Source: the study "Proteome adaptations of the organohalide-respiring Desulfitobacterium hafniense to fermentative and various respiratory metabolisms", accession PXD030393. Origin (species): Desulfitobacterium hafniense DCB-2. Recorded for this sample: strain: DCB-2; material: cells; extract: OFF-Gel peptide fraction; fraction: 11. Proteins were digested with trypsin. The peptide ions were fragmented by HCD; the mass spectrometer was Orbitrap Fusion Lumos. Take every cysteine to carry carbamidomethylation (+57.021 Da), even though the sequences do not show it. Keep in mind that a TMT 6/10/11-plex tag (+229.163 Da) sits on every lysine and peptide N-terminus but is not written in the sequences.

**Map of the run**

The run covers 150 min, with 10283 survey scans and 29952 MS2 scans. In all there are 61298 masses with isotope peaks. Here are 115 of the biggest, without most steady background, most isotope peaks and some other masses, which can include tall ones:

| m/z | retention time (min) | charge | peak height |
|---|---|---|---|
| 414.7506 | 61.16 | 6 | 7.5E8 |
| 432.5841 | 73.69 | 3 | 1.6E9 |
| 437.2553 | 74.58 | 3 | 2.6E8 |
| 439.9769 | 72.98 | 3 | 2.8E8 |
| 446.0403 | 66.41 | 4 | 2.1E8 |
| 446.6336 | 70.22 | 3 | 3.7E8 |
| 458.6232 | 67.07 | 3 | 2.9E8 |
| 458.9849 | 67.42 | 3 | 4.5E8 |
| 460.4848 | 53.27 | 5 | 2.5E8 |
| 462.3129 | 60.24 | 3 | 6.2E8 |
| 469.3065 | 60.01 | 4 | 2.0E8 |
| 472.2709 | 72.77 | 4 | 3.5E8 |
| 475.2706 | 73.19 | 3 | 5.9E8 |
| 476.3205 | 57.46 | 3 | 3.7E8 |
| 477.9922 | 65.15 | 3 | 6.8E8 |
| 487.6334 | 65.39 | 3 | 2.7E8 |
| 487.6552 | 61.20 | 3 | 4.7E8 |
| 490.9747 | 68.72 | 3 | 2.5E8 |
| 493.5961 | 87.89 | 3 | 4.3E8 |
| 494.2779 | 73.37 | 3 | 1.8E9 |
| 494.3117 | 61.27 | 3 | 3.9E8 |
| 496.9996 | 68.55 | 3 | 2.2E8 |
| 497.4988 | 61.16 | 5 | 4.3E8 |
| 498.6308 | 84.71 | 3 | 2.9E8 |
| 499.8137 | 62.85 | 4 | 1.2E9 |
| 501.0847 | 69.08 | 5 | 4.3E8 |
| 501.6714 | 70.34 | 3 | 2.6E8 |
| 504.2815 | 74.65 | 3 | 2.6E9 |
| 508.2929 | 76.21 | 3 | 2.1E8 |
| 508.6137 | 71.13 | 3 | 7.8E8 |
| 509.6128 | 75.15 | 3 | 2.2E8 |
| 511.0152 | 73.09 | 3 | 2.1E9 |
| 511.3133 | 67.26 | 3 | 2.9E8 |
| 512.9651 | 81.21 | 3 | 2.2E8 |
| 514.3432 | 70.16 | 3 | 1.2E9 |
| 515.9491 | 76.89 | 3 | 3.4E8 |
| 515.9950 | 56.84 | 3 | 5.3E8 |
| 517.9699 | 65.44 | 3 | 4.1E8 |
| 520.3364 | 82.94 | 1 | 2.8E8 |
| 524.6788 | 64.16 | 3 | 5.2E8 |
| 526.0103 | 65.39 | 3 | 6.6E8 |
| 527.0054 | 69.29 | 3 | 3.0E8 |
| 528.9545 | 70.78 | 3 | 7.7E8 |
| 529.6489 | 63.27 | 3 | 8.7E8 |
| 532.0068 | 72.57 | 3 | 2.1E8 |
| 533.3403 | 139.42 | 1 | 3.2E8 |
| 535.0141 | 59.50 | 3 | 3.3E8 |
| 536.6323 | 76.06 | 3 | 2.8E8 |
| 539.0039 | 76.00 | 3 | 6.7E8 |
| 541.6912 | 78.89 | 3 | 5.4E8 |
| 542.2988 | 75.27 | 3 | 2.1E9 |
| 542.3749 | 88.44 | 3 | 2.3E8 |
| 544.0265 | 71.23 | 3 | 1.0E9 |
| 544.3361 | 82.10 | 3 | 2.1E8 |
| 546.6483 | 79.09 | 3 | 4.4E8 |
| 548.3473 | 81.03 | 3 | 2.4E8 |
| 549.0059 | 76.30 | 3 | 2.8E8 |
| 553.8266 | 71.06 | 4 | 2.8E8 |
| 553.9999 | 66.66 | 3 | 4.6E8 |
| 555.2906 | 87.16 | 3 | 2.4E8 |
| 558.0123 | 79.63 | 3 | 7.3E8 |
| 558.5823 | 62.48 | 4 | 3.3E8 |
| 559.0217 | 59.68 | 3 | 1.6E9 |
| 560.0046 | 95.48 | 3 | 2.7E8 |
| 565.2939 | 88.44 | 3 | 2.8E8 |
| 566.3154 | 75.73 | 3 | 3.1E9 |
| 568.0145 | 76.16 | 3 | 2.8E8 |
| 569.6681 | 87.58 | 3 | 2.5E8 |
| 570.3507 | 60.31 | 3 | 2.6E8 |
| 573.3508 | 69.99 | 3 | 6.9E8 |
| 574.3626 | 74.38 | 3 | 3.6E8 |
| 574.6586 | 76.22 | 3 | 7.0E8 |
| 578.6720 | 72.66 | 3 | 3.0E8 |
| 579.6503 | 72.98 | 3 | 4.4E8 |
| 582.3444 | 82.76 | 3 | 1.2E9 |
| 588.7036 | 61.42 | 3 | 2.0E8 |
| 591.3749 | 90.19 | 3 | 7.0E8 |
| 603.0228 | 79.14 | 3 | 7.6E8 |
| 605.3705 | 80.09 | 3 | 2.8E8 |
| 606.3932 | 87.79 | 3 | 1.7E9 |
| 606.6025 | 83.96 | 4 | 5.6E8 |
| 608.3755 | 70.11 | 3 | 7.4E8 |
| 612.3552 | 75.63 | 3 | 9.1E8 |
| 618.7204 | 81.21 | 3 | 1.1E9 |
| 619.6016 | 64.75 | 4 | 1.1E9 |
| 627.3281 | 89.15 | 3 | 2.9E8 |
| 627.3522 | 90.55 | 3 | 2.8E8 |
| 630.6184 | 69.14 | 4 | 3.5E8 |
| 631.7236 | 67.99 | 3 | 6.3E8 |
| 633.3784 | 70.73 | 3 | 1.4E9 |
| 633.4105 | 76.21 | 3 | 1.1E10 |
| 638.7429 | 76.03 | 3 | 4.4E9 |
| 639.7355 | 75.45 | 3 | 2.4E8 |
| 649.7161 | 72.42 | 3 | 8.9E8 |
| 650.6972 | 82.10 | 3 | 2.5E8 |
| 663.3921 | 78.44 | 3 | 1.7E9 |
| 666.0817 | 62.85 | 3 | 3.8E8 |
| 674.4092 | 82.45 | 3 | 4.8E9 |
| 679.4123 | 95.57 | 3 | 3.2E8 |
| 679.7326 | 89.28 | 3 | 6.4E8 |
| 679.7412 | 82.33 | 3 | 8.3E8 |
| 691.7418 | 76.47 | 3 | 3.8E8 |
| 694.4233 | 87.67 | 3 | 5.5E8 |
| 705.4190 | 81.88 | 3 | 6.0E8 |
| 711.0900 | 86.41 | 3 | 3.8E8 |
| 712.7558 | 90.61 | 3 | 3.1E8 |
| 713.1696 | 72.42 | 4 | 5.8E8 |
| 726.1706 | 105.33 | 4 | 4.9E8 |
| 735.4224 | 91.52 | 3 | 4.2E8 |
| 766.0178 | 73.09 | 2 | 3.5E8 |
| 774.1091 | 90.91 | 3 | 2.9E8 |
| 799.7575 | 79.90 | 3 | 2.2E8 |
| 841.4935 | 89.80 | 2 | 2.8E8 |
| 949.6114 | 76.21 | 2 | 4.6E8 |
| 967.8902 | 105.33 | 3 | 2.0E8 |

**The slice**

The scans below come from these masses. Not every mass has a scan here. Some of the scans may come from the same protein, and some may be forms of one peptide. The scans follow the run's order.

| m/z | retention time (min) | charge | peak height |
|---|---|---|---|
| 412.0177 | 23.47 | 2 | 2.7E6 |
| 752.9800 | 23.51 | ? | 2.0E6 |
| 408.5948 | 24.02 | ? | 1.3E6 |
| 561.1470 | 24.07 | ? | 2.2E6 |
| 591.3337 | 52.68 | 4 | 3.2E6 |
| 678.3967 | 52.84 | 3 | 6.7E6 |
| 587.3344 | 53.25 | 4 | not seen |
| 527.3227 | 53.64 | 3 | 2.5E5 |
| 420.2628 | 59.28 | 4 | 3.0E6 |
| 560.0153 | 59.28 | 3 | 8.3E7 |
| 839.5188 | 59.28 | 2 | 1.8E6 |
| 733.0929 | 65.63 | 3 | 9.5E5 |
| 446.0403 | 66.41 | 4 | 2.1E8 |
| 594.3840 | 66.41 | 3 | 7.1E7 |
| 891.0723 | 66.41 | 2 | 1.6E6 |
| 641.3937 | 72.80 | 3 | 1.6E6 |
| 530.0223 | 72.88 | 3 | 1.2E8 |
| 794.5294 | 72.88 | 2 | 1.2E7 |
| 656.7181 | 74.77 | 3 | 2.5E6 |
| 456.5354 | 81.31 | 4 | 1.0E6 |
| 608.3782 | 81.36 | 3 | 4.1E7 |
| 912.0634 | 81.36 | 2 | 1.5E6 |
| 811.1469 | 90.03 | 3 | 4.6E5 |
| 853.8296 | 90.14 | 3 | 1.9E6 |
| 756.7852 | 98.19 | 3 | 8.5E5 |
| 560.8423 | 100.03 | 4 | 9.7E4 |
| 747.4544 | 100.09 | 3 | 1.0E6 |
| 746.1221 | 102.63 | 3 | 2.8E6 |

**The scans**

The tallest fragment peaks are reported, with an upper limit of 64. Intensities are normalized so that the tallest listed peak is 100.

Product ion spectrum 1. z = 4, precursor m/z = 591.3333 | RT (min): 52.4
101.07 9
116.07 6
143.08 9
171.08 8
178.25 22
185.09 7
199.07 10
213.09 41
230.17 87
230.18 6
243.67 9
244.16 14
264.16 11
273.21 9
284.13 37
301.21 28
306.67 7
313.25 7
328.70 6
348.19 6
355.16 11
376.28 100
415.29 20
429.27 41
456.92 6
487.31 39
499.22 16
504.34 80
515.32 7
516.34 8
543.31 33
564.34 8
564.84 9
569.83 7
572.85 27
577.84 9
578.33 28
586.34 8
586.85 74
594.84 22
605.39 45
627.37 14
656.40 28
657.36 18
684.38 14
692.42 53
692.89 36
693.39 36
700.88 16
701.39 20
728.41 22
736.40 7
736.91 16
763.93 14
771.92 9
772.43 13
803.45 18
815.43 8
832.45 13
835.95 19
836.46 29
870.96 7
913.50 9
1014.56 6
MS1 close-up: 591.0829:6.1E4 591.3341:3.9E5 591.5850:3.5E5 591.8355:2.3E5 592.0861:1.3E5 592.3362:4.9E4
Peptide call: AQNNTGKP(ox)DAAQSTQK
Estimated probability: 70%
Also possible: another sequence or form (30%)
Protein: 60 kDa inner membrane insertion protein (Dhaf_4959, B8G0L5), if the peptide is right
Ion assignments:
101.07,Q immonium
143.08,int. AA
230.17,whole tag
244.16,y2-NH3^2+
273.21,a1
301.21,b1
376.28,y1
415.29,int. GK
429.27,b2
487.31,y2-NH3
499.22,int. P(ox)DAAQ
504.34,y2
515.32,a3
516.34,int. TGK
543.31,b3
577.84,b7-H2O^2+
578.33,b7-NH3^2+
586.34,int. KP(ox)D
586.85,b7^2+
605.39,y3
657.36,b4
692.42,y4
700.88,b9^2+
701.39,b9^2+ 13C
736.40,b10^2+
771.92,b11^2+
772.43,b11^2+ 13C
803.45,y5-NH3
815.43,b6
835.95,b12^2+
836.46,b12^2+ 13C

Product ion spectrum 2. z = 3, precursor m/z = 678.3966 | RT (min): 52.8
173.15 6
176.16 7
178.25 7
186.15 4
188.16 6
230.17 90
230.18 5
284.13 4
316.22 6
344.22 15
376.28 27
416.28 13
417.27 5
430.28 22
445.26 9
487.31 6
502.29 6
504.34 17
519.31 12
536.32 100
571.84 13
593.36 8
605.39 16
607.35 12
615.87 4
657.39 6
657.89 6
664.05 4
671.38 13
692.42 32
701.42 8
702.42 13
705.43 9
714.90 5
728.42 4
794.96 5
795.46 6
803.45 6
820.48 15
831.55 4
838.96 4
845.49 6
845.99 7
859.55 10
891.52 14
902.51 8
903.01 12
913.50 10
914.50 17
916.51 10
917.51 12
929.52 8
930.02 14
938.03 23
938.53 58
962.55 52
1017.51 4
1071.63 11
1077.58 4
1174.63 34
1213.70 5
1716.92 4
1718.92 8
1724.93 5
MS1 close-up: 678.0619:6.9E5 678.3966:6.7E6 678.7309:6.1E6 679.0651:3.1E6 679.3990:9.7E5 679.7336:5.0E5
Peptide call: NTGKPDAAQSTQK
Estimated probability: 99%
Also possible: none
Protein: 60 kDa inner membrane insertion protein (Dhaf_4959, B8G0L5)
Ion assignments:
230.17,whole tag
284.13,int. PDA
316.22,a1
344.22,b1
376.28,y1
417.27,a2
430.28,b4^2+
445.26,b2
487.31,y2-NH3
502.29,b3
504.34,y2
536.32,b6^2+
571.84,b7^2+
605.39,y3
607.35,b8^2+
671.38,b9^2+
692.42,y4
714.90,b10^2+
794.96,y11^2+
795.46,y11^2+ 13C
803.45,y5-NH3
820.48,y5
831.55,a4
845.49,y12^2+
845.99,y12^2+ 13C
859.55,b4
891.52,y6
962.55,y7
1071.63,b6
1077.58,y8
1174.63,y9
1213.70,b8

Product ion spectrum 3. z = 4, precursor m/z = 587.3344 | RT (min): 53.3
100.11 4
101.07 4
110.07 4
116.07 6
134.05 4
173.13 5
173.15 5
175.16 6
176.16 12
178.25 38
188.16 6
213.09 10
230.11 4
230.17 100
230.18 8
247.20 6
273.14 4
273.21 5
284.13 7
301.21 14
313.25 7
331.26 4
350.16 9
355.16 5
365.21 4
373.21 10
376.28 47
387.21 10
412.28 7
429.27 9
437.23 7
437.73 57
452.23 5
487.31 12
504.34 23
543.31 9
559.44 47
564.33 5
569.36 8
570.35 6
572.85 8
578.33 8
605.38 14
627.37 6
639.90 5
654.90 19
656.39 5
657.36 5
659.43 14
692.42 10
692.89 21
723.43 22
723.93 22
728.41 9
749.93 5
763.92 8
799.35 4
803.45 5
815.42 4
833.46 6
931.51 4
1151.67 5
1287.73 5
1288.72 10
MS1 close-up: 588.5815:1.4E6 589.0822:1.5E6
Relative to scan 2, the neutral mass is about 313.14 Da heavier. Recurring here: that scan's y1, y2, y3 and y4. Moved by the same mass, divided by the ion's charge: that scan's b1 to 657.36 (b4 here), b3 to 815.42 (b6 here), b6^2+ to 692.89 (b9^2+ here), b7^2+ to 728.41 (b10^2+ here), b8^2+ to 763.92 (b11^2+ here).
Peptide call: AQNNTGKPDAAQSTQK
Estimated probability: 99%
Also possible: none
Protein: 60 kDa inner membrane insertion protein (Dhaf_4959, B8G0L5)
Ion assignments:
101.07,Q immonium
230.17,whole tag
273.21,a1
284.13,int. PDA
301.21,b1
355.16,int. PDAA
376.28,y1
429.27,b2
487.31,y2-NH3
504.34,y2
543.31,b3
570.35,int. KPD
578.33,b7-NH3^2+
605.38,y3
627.37,int. GKPD
657.36,b4
692.42,y4
692.89,b9^2+
728.41,b10^2+
763.92,b11^2+
803.45,y5-NH3
815.42,b6

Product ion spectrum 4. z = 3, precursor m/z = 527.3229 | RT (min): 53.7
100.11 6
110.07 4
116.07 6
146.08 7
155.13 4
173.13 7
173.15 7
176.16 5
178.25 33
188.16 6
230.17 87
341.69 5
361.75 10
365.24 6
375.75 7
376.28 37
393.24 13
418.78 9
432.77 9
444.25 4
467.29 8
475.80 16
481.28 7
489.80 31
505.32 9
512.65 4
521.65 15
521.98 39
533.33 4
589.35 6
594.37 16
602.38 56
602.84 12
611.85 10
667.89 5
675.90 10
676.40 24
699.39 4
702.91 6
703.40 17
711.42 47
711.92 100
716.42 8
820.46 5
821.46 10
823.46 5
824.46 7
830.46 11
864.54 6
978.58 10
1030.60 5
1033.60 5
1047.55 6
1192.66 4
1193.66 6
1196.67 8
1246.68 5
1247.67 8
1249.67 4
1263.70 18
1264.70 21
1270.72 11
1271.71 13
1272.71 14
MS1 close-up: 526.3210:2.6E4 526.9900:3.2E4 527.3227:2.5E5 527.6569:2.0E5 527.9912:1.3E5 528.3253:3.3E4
Peptide call: YKNNPEK
Estimated probability: 99%
Also possible: none
Protein: 60 kDa inner membrane insertion protein (Dhaf_4959, B8G0L5)
Ion assignments:
230.17,whole tag
365.24,a1
375.75,b2^2+
376.28,y1
393.24,b1
432.77,b3^2+
481.28,b4-NH3^2+
489.80,b4^2+
505.32,y2
521.65,prec-NH3^3+
594.37,y6^2+
602.38,y3
602.84,b6^2+
699.39,y4-NH3
716.42,y4
830.46,y5
864.54,b3
978.58,b4

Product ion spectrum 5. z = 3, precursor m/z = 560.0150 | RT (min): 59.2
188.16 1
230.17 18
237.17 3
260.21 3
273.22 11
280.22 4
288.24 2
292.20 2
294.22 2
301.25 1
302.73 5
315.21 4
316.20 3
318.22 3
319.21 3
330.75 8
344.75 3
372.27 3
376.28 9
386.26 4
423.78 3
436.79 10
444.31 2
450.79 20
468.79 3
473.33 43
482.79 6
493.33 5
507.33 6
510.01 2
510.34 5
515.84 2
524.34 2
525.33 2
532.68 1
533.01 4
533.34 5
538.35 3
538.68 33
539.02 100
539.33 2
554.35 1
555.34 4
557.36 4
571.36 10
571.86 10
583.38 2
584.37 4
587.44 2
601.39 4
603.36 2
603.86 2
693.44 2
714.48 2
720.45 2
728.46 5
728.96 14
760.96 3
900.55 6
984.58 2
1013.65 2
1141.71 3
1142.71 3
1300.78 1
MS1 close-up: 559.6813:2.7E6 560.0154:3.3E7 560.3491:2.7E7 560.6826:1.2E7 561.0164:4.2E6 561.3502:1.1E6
Peptide call: KTM(ox)EIQPK
Estimated probability: 99%
Also possible: none
Protein: 60 kDa inner membrane insertion protein (Dhaf_4959, B8G0L5)
Ion assignments:
230.17,whole tag
237.17,y2^2+
294.22,b1^2+
344.75,b2^2+
376.28,y1
473.33,y2
482.79,b4^2+
538.68,prec-CH4SO^3+
539.33,b5^2+
554.35,prec-NH3^3+
583.38,y3-H2O
584.37,y3-NH3
587.44,b1
601.39,y3
603.36,b6^2+
603.86,b6^2+ 13C
714.48,y4
1013.65,b5-CH4SO
1141.71,b6-CH4SO
1142.71,b6-CH4SO 13C

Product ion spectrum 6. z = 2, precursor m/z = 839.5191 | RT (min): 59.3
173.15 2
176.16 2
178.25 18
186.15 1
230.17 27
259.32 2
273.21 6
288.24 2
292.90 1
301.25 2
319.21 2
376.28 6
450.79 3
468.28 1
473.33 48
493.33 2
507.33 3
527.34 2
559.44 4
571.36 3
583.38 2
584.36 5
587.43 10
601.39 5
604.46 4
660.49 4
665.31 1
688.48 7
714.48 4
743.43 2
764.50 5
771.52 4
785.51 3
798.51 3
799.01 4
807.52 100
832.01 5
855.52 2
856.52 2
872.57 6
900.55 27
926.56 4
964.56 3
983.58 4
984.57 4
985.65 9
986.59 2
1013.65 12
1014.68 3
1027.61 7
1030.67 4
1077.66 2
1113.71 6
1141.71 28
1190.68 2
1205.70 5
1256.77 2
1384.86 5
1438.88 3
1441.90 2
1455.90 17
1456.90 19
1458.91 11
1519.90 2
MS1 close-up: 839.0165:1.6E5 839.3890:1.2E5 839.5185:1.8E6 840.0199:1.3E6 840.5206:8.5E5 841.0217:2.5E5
Same neutral mass as scan 5, in a different charge state and at about the same time. Recurring here: scan 5's b1, y1, y2, y3 and y4.
Peptide call: KTM(ox)EIQPK
Estimated probability: 99%
Also possible: none
Protein: 60 kDa inner membrane insertion protein (Dhaf_4959, B8G0L5)
Ion assignments:
230.17,whole tag
376.28,y1
473.33,y2
559.44,a1
583.38,y3-H2O
584.36,y3-NH3
587.43,b1
601.39,y3
660.49,a2
688.48,b2
714.48,y4
771.52,b3-CH4SO
807.52,a3
926.56,y6-CH4SO
964.56,b4
1013.65,b5-CH4SO
1027.61,y7-CH4SO
1077.66,b5
1141.71,b6-CH4SO
1205.70,b6

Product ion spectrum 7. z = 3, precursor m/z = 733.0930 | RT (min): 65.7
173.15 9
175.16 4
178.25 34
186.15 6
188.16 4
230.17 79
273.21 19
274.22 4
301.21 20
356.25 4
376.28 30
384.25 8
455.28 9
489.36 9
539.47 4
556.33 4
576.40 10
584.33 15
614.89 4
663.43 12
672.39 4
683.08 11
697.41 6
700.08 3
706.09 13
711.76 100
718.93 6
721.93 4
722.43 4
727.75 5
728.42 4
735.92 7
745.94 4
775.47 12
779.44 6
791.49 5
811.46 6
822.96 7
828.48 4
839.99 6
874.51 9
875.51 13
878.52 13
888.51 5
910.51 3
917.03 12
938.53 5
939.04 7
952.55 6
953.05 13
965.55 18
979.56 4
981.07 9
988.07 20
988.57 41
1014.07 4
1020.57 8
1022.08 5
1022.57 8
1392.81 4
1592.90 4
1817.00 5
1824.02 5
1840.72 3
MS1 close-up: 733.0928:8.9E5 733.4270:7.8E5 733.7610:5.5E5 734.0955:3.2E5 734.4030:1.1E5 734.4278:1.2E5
Peptide call: AM(ox)AELNKSSQSSIK
Estimated probability: 99%
Also possible: none
Protein: Phage shock protein A, PspA (Dhaf_3075, B8G037)
Ion assignments:
230.17,whole tag
273.21,a1
301.21,b1
376.28,y1
384.25,b2-CH4SO
455.28,b3-CH4SO
489.36,y2
576.40,y3
584.33,b4-CH4SO
663.43,y4
697.41,b5-CH4SO
711.76,prec-CH4SO^3+
718.93,y9^2+
775.47,y10^2+
791.49,y5
811.46,b6-CH4SO
839.99,y11^2+
875.51,y12^2+
878.52,y6
965.55,y7

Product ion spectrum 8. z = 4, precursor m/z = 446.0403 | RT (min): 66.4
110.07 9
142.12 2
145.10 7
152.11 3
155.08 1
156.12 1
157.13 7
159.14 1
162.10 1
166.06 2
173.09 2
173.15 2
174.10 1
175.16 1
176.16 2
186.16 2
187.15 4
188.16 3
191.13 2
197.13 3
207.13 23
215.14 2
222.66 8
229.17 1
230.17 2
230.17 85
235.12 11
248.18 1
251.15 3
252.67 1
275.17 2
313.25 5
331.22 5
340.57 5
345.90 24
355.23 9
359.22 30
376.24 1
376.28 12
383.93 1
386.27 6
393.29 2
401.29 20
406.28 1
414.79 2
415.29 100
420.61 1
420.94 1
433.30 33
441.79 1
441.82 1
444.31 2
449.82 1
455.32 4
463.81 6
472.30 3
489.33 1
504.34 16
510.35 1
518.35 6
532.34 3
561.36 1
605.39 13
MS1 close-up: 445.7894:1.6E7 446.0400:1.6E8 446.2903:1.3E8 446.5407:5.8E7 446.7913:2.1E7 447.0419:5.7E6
Peptide call: EIKPHLTAGK
Estimated probability: 99%
Also possible: none
Protein: Ketol-acid reductoisomerase (NADP(+)) (ilvC, B8FU98)
Ion assignments:
110.07,H immonium
145.10,int. TA-CO
155.08,int. TA-H2O
173.09,int. TA
187.15,int. LT-CO
197.13,int. LT-H2O
207.13,int. PH-CO
215.14,int. LT
230.17,whole tag
235.12,int. PH
251.15,int. HL
252.67,y3^2+
331.22,a1
355.23,b5^3+
359.22,b1
376.28,y1
406.28,b3-H2O^2+
415.29,b3^2+
433.30,y2
441.79,prec-NH3^4+
444.31,a2
455.32,int. KP
463.81,b4^2+
472.30,b2
504.34,y3
532.34,b5^2+
605.39,y4

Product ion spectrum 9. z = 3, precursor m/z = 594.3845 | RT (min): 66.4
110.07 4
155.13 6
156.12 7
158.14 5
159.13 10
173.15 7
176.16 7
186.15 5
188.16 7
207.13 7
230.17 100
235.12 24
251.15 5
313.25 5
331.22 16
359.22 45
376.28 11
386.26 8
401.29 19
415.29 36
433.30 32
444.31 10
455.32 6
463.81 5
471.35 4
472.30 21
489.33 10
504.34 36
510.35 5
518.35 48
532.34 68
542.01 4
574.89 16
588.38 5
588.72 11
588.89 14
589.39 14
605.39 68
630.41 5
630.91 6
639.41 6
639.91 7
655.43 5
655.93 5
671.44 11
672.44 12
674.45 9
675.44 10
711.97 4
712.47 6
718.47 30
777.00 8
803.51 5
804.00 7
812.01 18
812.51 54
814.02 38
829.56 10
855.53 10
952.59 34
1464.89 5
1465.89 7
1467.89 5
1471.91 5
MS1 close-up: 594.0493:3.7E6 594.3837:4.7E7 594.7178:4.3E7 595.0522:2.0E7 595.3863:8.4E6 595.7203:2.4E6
The same neutral mass as scan 8, in a different charge state and at about the same time. Recurring here: scan 8's b2, b3^2+, b4^2+, b5^2+, y1, y2, y3 and y4.
Peptide call: EIKPHLTAGK
Estimated probability: 99%
Also possible: none
Protein: Ketol-acid reductoisomerase (NADP(+)) (ilvC, B8FU98)
Ion assignments:
110.07,H immonium
207.13,int. PH-CO
230.17,whole tag
235.12,int. PH
251.15,int. HL
331.22,a1
359.22,b1
376.28,y1
415.29,b3^2+
433.30,y2
444.31,a2
455.32,int. KP
463.81,b4^2+
471.35,int. IK
472.30,b2
504.34,y3
532.34,b5^2+
588.38,prec-H2O^3+
588.89,b6^2+
589.39,b6^2+ 13C
605.39,y4
630.41,b7-H2O^2+
630.91,b7-H2O^2+ 13C
639.41,b7^2+
639.91,b7^2+ 13C
655.43,y8^2+
655.93,y8^2+ 13C
711.97,y9^2+
712.47,y9^2+ 13C
718.47,y5
829.56,b3
855.53,y6
952.59,y7

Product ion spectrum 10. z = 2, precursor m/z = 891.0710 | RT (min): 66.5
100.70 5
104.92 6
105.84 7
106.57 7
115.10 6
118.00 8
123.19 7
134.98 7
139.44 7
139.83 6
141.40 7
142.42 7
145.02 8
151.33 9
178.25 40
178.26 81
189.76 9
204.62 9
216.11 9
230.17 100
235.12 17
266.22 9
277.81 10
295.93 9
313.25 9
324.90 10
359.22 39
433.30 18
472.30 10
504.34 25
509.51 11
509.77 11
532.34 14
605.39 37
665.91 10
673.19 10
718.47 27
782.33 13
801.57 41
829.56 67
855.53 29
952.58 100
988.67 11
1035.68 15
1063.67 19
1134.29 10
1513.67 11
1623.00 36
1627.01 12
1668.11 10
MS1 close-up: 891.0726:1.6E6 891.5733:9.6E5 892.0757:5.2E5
Same neutral mass as scan 9, in a different charge state and at about the same time. The peaks in common include that scan's b3, b5^2+, y2, y3, y4, y5, y6 and y7.
Peptide call: EIKPHLTAGK
Estimated probability: 99%
Also possible: none
Protein: Ketol-acid reductoisomerase (NADP(+)) (ilvC, B8FU98)
Ion assignments:
230.17,whole tag
235.12,int. PH
359.22,b1
433.30,y2
472.30,b2
504.34,y3
532.34,b5^2+
605.39,y4
718.47,y5
801.57,a3
829.56,b3
855.53,y6
952.58,y7
1035.68,a5
1063.67,b5

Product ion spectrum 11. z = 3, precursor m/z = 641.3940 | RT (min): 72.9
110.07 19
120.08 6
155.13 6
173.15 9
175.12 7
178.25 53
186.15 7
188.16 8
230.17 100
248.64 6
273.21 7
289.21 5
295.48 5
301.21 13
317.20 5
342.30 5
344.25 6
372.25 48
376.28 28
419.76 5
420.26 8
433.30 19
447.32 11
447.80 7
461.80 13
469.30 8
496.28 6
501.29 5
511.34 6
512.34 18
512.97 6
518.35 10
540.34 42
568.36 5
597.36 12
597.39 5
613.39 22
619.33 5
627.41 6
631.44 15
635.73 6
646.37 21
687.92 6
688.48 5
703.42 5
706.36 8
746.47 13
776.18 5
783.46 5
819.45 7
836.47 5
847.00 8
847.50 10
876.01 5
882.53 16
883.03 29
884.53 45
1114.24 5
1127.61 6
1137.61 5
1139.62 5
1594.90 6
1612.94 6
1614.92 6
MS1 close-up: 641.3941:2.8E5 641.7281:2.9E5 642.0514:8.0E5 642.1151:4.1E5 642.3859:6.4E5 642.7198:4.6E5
Peptide call: SSQSSIKDLAAK
Estimated probability: 99%
Also possible: none
Protein: Phage shock protein A, PspA (Dhaf_3075, B8G037)
Ion assignments:
230.17,whole tag
289.21,a1
317.20,b1
376.28,y1
447.32,y2
518.35,y3
619.33,b4
631.44,y4
635.73,prec-NH3^3+
646.37,b8^2+
706.36,b5
746.47,y5
819.45,b6

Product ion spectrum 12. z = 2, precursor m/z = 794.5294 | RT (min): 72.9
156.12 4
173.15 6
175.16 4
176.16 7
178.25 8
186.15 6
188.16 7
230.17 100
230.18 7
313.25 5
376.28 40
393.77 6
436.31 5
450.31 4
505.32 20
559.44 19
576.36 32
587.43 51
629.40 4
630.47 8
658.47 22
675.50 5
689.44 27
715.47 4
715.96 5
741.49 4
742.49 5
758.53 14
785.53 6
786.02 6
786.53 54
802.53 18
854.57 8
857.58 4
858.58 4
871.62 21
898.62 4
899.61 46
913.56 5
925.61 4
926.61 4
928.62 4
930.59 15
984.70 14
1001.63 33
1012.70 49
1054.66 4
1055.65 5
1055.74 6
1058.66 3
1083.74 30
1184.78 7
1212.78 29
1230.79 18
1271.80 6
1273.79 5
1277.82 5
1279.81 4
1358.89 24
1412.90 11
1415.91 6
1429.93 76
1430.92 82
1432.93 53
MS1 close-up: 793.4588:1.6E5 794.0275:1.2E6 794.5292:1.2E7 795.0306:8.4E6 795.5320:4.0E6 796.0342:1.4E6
Peptide call: KAQLLAEK
Estimated probability: 99%
Also possible: none
Protein: Ribonucleoside-diphosphate reductase (Dhaf_0267, B8G0R6)
Ion assignments:
230.17,whole tag
376.28,y1
450.31,b4^2+
505.32,y2
559.44,a1
576.36,y3
587.43,b1
630.47,a2
658.47,b2
689.44,y4
758.53,a3
785.53,prec-H2O^2+
786.02,prec-NH3^2+
786.53,b3
802.53,y5
871.62,a4
899.61,b4
913.56,y6-NH3
930.59,y6
984.70,a5
1001.63,y7
1012.70,b5
1055.74,a6
1083.74,b6
1184.78,a7
1212.78,b7

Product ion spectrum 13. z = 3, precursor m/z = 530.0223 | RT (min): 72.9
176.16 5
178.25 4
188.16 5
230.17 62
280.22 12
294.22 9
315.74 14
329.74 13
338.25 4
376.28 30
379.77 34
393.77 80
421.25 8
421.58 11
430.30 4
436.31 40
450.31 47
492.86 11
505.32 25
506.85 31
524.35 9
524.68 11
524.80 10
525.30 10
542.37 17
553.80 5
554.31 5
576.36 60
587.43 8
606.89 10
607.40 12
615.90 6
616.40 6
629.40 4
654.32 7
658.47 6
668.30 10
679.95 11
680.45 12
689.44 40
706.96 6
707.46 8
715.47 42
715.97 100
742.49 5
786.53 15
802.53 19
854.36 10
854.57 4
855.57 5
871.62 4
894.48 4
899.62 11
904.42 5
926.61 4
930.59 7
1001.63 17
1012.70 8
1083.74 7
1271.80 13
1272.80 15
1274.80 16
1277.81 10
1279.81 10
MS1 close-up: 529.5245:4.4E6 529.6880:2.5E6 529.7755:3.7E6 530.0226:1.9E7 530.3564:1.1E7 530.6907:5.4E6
The same neutral mass as scan 12, in a different charge state and at about the same time. Shared peaks include scan 12's b6, y1, y2, y3, y4, y5, y6 and y7.
Peptide call: KAQLLAEK
Estimated probability: 99%
Also possible: none
Protein: Ribonucleoside-diphosphate reductase (Dhaf_0267, B8G0R6)
Ion assignments:
230.17,whole tag
294.22,b1^2+
329.74,b2^2+
376.28,y1
393.77,b3^2+
450.31,b4^2+
505.32,y2
506.85,b5^2+
524.35,prec-NH3^3+
524.68,prec-NH3^3+ 13C
542.37,b6^2+
576.36,y3
587.43,b1
606.89,b7^2+
607.40,b7^2+ 13C
658.47,b2
689.44,y4
786.53,b3
802.53,y5
871.62,a4
899.62,b4
930.59,y6
1001.63,y7
1012.70,b5
1083.74,b6

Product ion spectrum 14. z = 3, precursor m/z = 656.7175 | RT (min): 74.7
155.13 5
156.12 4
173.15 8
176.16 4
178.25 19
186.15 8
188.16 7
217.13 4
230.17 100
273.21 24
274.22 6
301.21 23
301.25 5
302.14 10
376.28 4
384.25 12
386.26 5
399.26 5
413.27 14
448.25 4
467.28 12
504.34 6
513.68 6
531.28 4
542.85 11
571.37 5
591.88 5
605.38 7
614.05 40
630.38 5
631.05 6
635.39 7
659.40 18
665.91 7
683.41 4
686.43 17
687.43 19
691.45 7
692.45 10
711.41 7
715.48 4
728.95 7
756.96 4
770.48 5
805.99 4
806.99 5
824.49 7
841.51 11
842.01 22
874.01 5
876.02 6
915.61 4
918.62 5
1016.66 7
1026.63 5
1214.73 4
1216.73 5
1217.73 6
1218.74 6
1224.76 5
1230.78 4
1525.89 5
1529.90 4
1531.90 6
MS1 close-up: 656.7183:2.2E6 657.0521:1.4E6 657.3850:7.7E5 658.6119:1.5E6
Peptide call: AM(ox)M(ox)PFIKKPGE
Estimated probability: 60%
Also possible: another sequence or form (40%)
Protein: Ketol-acid reductoisomerase (NADP(+)) (ilvC, B8FU98), if the peptide is right
Ion assignments:
230.17,whole tag
273.21,a1
301.21,b1
302.14,y3
384.25,b2-CH4SO
448.25,b2
531.28,b3-CH4SO
635.39,prec-CH4SO^3+
659.40,y4
687.43,y8^2+
1016.66,y5

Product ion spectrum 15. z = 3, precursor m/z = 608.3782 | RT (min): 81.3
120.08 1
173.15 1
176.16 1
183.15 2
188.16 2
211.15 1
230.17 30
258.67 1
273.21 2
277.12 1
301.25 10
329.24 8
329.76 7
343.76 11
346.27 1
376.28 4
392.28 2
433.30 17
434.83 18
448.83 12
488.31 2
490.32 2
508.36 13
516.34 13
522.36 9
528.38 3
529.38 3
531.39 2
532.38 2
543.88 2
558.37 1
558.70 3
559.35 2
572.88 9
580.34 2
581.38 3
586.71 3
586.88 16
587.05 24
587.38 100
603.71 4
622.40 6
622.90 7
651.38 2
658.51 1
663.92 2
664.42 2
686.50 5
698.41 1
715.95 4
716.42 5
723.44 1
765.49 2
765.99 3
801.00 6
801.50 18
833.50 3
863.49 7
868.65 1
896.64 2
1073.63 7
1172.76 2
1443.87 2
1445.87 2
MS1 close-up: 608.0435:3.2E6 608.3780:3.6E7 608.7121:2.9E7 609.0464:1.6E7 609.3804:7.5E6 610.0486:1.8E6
Peptide call: VKPIFEAM(ox)GK
Estimated probability: 99%
Also possible: none
Protein: 6-phosphogluconate dehydrogenase NAD-binding (Dhaf_1318, B8G256)
Ion assignments:
120.08,F immonium
230.17,whole tag
301.25,a1
329.24,b1
343.76,b2^2+
376.28,y1
392.28,b3^2+
433.30,y2
448.83,b4^2+
516.34,y3-CH4SO
522.36,b5^2+
580.34,y3
586.88,b6^2+
587.05,prec-CH4SO^3+
587.38,y4-CH4SO
622.40,b7^2+
622.90,b7^2+ 13C
651.38,y4
658.51,a2
686.50,b2
716.42,y5-CH4SO
863.49,y6-CH4SO
868.65,a4
896.64,b4
1073.63,y8-CH4SO
1172.76,b6

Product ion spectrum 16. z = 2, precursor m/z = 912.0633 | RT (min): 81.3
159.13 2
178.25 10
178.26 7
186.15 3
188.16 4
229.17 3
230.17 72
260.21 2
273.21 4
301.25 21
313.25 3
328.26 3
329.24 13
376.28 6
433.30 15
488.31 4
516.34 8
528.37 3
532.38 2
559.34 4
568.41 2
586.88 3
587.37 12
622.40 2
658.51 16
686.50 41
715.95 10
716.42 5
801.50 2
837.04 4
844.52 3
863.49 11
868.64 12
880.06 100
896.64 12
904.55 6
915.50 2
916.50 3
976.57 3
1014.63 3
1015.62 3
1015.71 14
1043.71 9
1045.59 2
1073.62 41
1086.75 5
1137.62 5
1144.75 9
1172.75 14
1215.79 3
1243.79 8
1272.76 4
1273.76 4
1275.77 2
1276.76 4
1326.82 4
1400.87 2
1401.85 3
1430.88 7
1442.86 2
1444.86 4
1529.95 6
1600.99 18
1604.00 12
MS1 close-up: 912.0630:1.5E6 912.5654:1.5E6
Same neutral mass as scan 15, at another charge and at about the same time. The peaks in common include scan 15's b1, b2, b4, b6, b6^2+, b7^2+, y1 and y2.
Peptide call: VKPIFEAM(ox)GK
Estimated probability: 99%
Also possible: none
Protein: 6-phosphogluconate dehydrogenase NAD-binding (Dhaf_1318, B8G256)
Ion assignments:
230.17,whole tag
301.25,a1
329.24,b1
376.28,y1
433.30,y2
516.34,y3-CH4SO
568.41,int. KPI
586.88,b6^2+
587.37,y4-CH4SO
622.40,b7^2+
658.51,a2
686.50,b2
716.42,y5-CH4SO
863.49,y6-CH4SO
868.64,a4
880.06,prec-CH4SO^2+
896.64,b4
976.57,y7-CH4SO
1015.71,a5
1043.71,b5
1073.62,y8-CH4SO
1137.62,y8
1144.75,a6
1172.75,b6
1215.79,a7
1243.79,b7
1326.82,b8-CH4SO
1430.88,y9-CH4SO

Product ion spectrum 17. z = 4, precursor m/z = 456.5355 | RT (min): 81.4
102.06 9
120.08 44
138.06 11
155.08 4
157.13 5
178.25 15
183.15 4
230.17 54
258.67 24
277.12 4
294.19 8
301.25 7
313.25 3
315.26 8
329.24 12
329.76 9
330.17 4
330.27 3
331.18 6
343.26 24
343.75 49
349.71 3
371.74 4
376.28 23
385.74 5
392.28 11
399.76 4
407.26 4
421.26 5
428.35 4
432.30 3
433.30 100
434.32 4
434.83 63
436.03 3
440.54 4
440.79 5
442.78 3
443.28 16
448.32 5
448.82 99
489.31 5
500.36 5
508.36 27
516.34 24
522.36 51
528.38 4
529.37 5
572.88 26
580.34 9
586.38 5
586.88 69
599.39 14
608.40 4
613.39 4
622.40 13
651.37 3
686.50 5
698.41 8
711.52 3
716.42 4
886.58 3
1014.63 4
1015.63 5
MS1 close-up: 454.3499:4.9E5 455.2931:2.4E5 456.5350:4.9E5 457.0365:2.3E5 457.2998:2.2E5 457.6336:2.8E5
Same neutral mass as scan 15, at another charge and at about the same time. Recurring here: that scan's b4^2+, b5^2+, b6^2+, b7^2+, y1, y2, y3 and y4.
Peptide call: VKPIFEAM(ox)GK
Estimated probability: 99%
Also possible: none
Protein: 6-phosphogluconate dehydrogenase NAD-binding (Dhaf_1318, B8G256)
Ion assignments:
102.06,E immonium
120.08,F immonium
230.17,whole tag
277.12,int. FE
301.25,a1
329.24,b1
343.75,b2^2+
376.28,y1
392.28,b3^2+
433.30,y2
440.54,prec-CH4SO^4+
440.79,prec-CH4SO^4+ 13C
448.82,b4^2+
516.34,y3-CH4SO
522.36,b5^2+
580.34,y3
586.88,b6^2+
613.39,b7-H2O^2+
622.40,b7^2+
651.37,y4
686.50,b2
716.42,y5-CH4SO

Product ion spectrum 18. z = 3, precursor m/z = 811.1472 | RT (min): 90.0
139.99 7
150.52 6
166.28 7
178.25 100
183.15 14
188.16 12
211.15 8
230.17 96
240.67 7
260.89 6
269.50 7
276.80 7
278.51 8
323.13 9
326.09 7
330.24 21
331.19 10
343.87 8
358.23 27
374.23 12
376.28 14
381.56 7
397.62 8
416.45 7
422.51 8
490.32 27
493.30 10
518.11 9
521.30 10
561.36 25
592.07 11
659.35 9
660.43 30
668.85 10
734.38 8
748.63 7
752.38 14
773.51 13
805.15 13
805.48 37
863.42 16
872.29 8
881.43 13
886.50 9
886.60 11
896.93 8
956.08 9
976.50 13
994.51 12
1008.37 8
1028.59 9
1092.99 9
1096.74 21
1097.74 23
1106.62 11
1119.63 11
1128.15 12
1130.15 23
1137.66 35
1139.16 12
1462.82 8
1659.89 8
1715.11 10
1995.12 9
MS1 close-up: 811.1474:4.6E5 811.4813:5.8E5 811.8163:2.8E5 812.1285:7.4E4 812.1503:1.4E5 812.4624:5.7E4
Peptide call: unassigned

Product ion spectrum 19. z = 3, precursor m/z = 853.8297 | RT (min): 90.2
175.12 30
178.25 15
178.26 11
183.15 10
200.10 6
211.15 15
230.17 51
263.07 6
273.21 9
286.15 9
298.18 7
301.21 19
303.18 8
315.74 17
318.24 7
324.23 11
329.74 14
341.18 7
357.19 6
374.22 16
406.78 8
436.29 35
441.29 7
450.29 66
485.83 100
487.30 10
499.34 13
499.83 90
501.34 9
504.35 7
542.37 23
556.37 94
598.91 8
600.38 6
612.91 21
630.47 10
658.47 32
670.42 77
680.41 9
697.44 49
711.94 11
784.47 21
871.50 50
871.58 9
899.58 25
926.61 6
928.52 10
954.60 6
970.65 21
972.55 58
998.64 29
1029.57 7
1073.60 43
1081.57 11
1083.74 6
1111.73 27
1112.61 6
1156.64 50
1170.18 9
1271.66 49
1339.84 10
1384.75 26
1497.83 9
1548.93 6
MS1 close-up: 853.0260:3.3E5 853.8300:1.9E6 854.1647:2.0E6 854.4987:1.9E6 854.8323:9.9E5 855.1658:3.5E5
Peptide call: AKPGSVLIDM(ox)TTSSPLLAQR
Estimated probability: 99%
Also possible: none
Protein: 6-phosphogluconate dehydrogenase NAD-binding (Dhaf_1318, B8G256)
Ion assignments:
175.12,y1
183.15,int. PL-CO
200.10,int. AQ
211.15,int. PL
230.17,whole tag
263.07,int. DM(ox)
273.21,a1
286.15,y2-NH3
298.18,int. SPL
301.21,b1
303.18,y2
324.23,int. PLL
329.74,b2^2+
341.18,int. PGSV
357.19,y3-NH3
374.22,y3
406.78,b4^2+
441.29,b5-H2O^2+
450.29,b5^2+
487.30,y4
499.83,b6^2+
556.37,b7^2+
600.38,y5
612.91,b8^2+
630.47,a2
658.47,b2
670.42,b9^2+
680.41,y6-NH3
697.44,y6
784.47,y7
871.50,y8
871.58,a5
899.58,b5
970.65,a6
972.55,y9
998.64,b6
1073.60,y10
1083.74,a7
1111.73,b7
1156.64,y11-CH4SO
1271.66,y12-CH4SO
1339.84,b9
1384.75,y13-CH4SO
1497.83,y14-CH4SO

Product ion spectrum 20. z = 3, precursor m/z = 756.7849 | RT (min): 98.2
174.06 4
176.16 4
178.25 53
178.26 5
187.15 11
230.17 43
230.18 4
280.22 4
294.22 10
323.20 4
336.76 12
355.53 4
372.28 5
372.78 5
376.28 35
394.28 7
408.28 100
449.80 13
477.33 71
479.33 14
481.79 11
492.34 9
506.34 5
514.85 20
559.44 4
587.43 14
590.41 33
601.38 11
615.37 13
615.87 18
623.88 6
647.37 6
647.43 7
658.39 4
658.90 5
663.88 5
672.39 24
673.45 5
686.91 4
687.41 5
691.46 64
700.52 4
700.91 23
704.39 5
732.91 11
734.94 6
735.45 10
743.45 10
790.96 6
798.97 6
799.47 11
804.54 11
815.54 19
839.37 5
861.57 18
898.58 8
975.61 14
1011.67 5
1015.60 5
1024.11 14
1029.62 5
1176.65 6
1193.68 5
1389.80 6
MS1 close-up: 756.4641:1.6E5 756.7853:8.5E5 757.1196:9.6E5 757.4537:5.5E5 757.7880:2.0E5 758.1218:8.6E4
Peptide call: KIDM(ox)IW(diox)NGLTITK
Estimated probability: 90%
Also possible: none
Protein: Extracellular solute-binding protein family 3 (Dhaf_4550, B8FWQ3)
Ion assignments:
230.17,whole tag
294.22,b1^2+
376.28,y1
408.28,b3^2+
477.33,y2
481.79,b4^2+
559.44,a1
587.43,b1
590.41,y3
647.37,b6^2+
673.45,y4-H2O
691.46,y4
700.52,b2
704.39,b7^2+
732.91,b8^2+
735.45,prec-CH4SO^3+
804.54,y5
815.54,b3
861.57,y6
898.58,b4-CH4SO
975.61,y7
1011.67,b5-CH4SO
1176.65,y8-NH3
1193.68,y8
1389.80,y10-CH4SO

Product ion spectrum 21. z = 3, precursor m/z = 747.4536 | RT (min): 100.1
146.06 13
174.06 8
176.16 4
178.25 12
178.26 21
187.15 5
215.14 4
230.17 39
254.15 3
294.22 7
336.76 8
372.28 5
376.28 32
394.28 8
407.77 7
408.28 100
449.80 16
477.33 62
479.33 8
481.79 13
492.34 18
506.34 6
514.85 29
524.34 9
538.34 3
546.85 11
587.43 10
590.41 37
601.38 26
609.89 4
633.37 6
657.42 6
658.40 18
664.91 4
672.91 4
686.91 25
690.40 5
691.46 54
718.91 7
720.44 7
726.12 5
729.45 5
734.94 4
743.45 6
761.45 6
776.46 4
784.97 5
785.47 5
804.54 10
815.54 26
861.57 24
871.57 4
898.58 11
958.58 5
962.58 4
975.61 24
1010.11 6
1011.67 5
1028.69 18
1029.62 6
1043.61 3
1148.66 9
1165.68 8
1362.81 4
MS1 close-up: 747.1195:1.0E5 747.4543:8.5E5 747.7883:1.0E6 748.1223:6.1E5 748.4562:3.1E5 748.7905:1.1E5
Compared with scan 20, this peptide measures about 27.99 Da lighter. Shared peaks include scan 20's b4^2+, y1, y2, y3, y4, y5, y6 and y7. Moved by the same mass, divided by the ion's charge: scan 20's b6^2+ to 633.37, b7^2+ to 690.40, b8^2+ to 718.91, y8 to 1165.68.
Peptide call: KIDM(ox)IW(kyn)NGLTITK
Estimated probability: 90%
Also possible: none
Protein: Extracellular solute-binding protein family 3 (Dhaf_4550, B8FWQ3)
Ion assignments:
187.15,int. LT-CO
215.14,int. LT
230.17,whole tag
294.22,b1^2+
376.28,y1
408.28,b3^2+
477.33,y2
481.79,b4^2+
538.34,b5^2+
587.43,b1
590.41,y3
633.37,b6^2+
690.40,b7^2+
691.46,y4
718.91,b8^2+
726.12,prec-CH4SO^3+
804.54,y5
815.54,b3
861.57,y6
898.58,b4-CH4SO
958.58,y7-NH3
962.58,b4
975.61,y7
1011.67,b5-CH4SO
1148.66,y8-NH3
1165.68,y8

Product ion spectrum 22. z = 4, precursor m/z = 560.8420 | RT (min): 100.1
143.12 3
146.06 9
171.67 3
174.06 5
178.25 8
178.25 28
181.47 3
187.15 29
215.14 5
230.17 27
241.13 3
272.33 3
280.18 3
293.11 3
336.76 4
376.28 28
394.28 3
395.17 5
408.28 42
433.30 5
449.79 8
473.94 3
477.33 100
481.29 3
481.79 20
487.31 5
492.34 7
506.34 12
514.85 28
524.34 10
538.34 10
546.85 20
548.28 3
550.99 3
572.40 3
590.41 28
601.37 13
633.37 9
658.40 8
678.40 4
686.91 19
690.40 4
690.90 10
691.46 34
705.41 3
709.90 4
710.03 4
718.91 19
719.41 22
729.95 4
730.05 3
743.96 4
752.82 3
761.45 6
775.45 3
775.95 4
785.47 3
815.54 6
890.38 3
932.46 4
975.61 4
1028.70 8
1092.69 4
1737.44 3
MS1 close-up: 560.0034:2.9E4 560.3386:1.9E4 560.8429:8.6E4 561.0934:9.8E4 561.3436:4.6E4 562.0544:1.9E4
Same neutral mass as scan 21, at another charge and at about the same time. The peaks in common include that scan's b6^2+, b7^2+, b8^2+, y1, y2, y3, y4 and y7.
Peptide call: KIDM(ox)IW(kyn)NGLTITK
Estimated probability: 90%
Also possible: none
Protein: Extracellular solute-binding protein family 3 (Dhaf_4550, B8FWQ3)
Ion assignments:
187.15,int. LT-CO
215.14,int. LT
230.17,whole tag
376.28,y1
408.28,b3^2+
477.33,y2
481.79,b4^2+
538.34,b5^2+
572.40,y3-H2O
590.41,y3
633.37,b6^2+
690.40,b7^2+
691.46,y4
709.90,b8-H2O^2+
718.91,b8^2+
719.41,b8^2+ 13C
775.45,b9^2+
775.95,b9^2+ 13C
815.54,b3
975.61,y7

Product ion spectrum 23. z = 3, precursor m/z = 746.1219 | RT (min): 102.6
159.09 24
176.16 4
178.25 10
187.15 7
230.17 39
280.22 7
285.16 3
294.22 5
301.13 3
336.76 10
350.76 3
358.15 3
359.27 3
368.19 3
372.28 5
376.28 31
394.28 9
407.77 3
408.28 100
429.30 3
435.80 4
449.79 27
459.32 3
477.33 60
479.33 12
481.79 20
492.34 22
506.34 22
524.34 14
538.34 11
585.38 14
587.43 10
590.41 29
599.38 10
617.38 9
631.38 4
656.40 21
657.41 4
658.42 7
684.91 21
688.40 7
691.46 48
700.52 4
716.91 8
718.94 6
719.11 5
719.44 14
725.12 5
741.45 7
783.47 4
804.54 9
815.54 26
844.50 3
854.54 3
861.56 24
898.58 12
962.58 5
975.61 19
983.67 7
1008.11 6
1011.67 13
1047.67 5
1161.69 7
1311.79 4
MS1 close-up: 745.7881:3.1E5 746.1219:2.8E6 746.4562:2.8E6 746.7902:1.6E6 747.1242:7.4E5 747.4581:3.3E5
Relative to scan 22, this peptide measures about 4.00 Da lighter. Recurring here: scan 22's b3^2+, b4^2+, b5^2+, y1, y2, y3, y4 and y7. Shifted by that mass, divided by the ion's charge: that scan's b6^2+ to 631.38, b7^2+ to 688.40, b8^2+ to 716.91.
Peptide call: KIDM(ox)IWNGLTITK
Estimated probability: 99%
Also possible: none
Protein: Extracellular solute-binding protein family 3 (Dhaf_4550, B8FWQ3)
Ion assignments:
159.09,W immonium
230.17,whole tag
285.16,int. NGL
294.22,b1^2+
301.13,int. WN
350.76,b2^2+
358.15,int. WNG
376.28,y1
408.28,b3^2+
459.32,y2-H2O
477.33,y2
481.79,b4^2+
538.34,b5^2+
587.43,b1
590.41,y3
631.38,b6^2+
688.40,b7^2+
691.46,y4
700.52,b2
716.91,b8^2+
804.54,y5
815.54,b3
861.56,y6
898.58,b4-CH4SO
962.58,b4
975.61,y7
1011.67,b5-CH4SO
1161.69,y8
1311.79,b7-CH4SO

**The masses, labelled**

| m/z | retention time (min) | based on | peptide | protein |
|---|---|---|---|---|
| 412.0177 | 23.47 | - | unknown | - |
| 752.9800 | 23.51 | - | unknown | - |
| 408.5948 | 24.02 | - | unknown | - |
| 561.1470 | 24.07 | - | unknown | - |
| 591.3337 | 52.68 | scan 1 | AQNNTGKP(ox)DAAQSTQK (uncertain) | 60 kDa inner membrane insertion protein (B8G0L5), if the peptide is right |
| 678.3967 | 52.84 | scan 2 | NTGKPDAAQSTQK | 60 kDa inner membrane insertion protein (B8G0L5) |
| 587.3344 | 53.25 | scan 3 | AQNNTGKPDAAQSTQK | 60 kDa inner membrane insertion protein (B8G0L5) |
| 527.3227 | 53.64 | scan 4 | YKNNPEK | 60 kDa inner membrane insertion protein (B8G0L5) |
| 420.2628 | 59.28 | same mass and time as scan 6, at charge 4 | KTM(ox)EIQPK | 60 kDa inner membrane insertion protein (B8G0L5) |
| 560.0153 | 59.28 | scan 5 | KTM(ox)EIQPK | 60 kDa inner membrane insertion protein (B8G0L5) |
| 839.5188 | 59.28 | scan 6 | KTM(ox)EIQPK | 60 kDa inner membrane insertion protein (B8G0L5) |
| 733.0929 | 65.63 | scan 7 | AM(ox)AELNKSSQSSIK | Phage shock protein A, PspA (B8G037) |
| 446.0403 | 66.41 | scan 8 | EIKPHLTAGK | ilvC |
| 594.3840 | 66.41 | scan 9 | EIKPHLTAGK | ilvC |
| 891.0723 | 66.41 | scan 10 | EIKPHLTAGK | ilvC |
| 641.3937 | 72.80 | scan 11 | SSQSSIKDLAAK | Phage shock protein A, PspA (B8G037) |
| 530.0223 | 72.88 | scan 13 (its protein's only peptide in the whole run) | KAQLLAEK | Ribonucleoside-diphosphate reductase (B8G0R6) (rests on one peptide) |
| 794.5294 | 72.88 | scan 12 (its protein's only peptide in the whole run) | KAQLLAEK | Ribonucleoside-diphosphate reductase (B8G0R6) (rests on one peptide) |
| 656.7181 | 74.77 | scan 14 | AM(ox)M(ox)PFIKKPGE (uncertain) | ilvC, if the peptide is right |
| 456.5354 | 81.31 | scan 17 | VKPIFEAM(ox)GK | 6-phosphogluconate dehydrogenase NAD-binding (B8G256) |
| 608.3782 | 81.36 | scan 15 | VKPIFEAM(ox)GK | 6-phosphogluconate dehydrogenase NAD-binding (B8G256) |
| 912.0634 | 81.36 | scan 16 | VKPIFEAM(ox)GK | 6-phosphogluconate dehydrogenase NAD-binding (B8G256) |
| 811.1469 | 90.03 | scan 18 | unknown | - |
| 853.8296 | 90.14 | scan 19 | AKPGSVLIDM(ox)TTSSPLLAQR | 6-phosphogluconate dehydrogenase NAD-binding (B8G256) |
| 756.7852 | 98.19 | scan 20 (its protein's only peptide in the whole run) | KIDM(ox)IW(diox)NGLTITK | Extracellular solute-binding protein family 3 (B8FWQ3) (rests on one peptide) |
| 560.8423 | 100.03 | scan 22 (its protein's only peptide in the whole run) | KIDM(ox)IW(kyn)NGLTITK | Extracellular solute-binding protein family 3 (B8FWQ3) (rests on one peptide) |
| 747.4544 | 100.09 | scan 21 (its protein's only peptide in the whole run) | KIDM(ox)IW(kyn)NGLTITK | Extracellular solute-binding protein family 3 (B8FWQ3) (rests on one peptide) |
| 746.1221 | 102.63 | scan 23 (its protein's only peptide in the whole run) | KIDM(ox)IWNGLTITK | Extracellular solute-binding protein family 3 (B8FWQ3) (rests on one peptide) |

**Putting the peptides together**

- Scans 2, 3, 4, 5 and 6: 4 peptides of 60 kDa inner membrane insertion protein (Dhaf_4959, B8G0L5). These scans cover residues 55-62, 70-76 and 165-180 of its 231 residues. Scan 1 may belong here too.
- Scans 7 and 11: 2 peptides of Phage shock protein A, PspA (Dhaf_3075, B8G037). These scans cover residues 185-203 of its 225 residues.
- Scans 15, 16, 17 and 19: 2 peptides of 6-phosphogluconate dehydrogenase NAD-binding (Dhaf_1318, B8G256). These scans cover residues 89-108 and 151-160 of its 291 residues.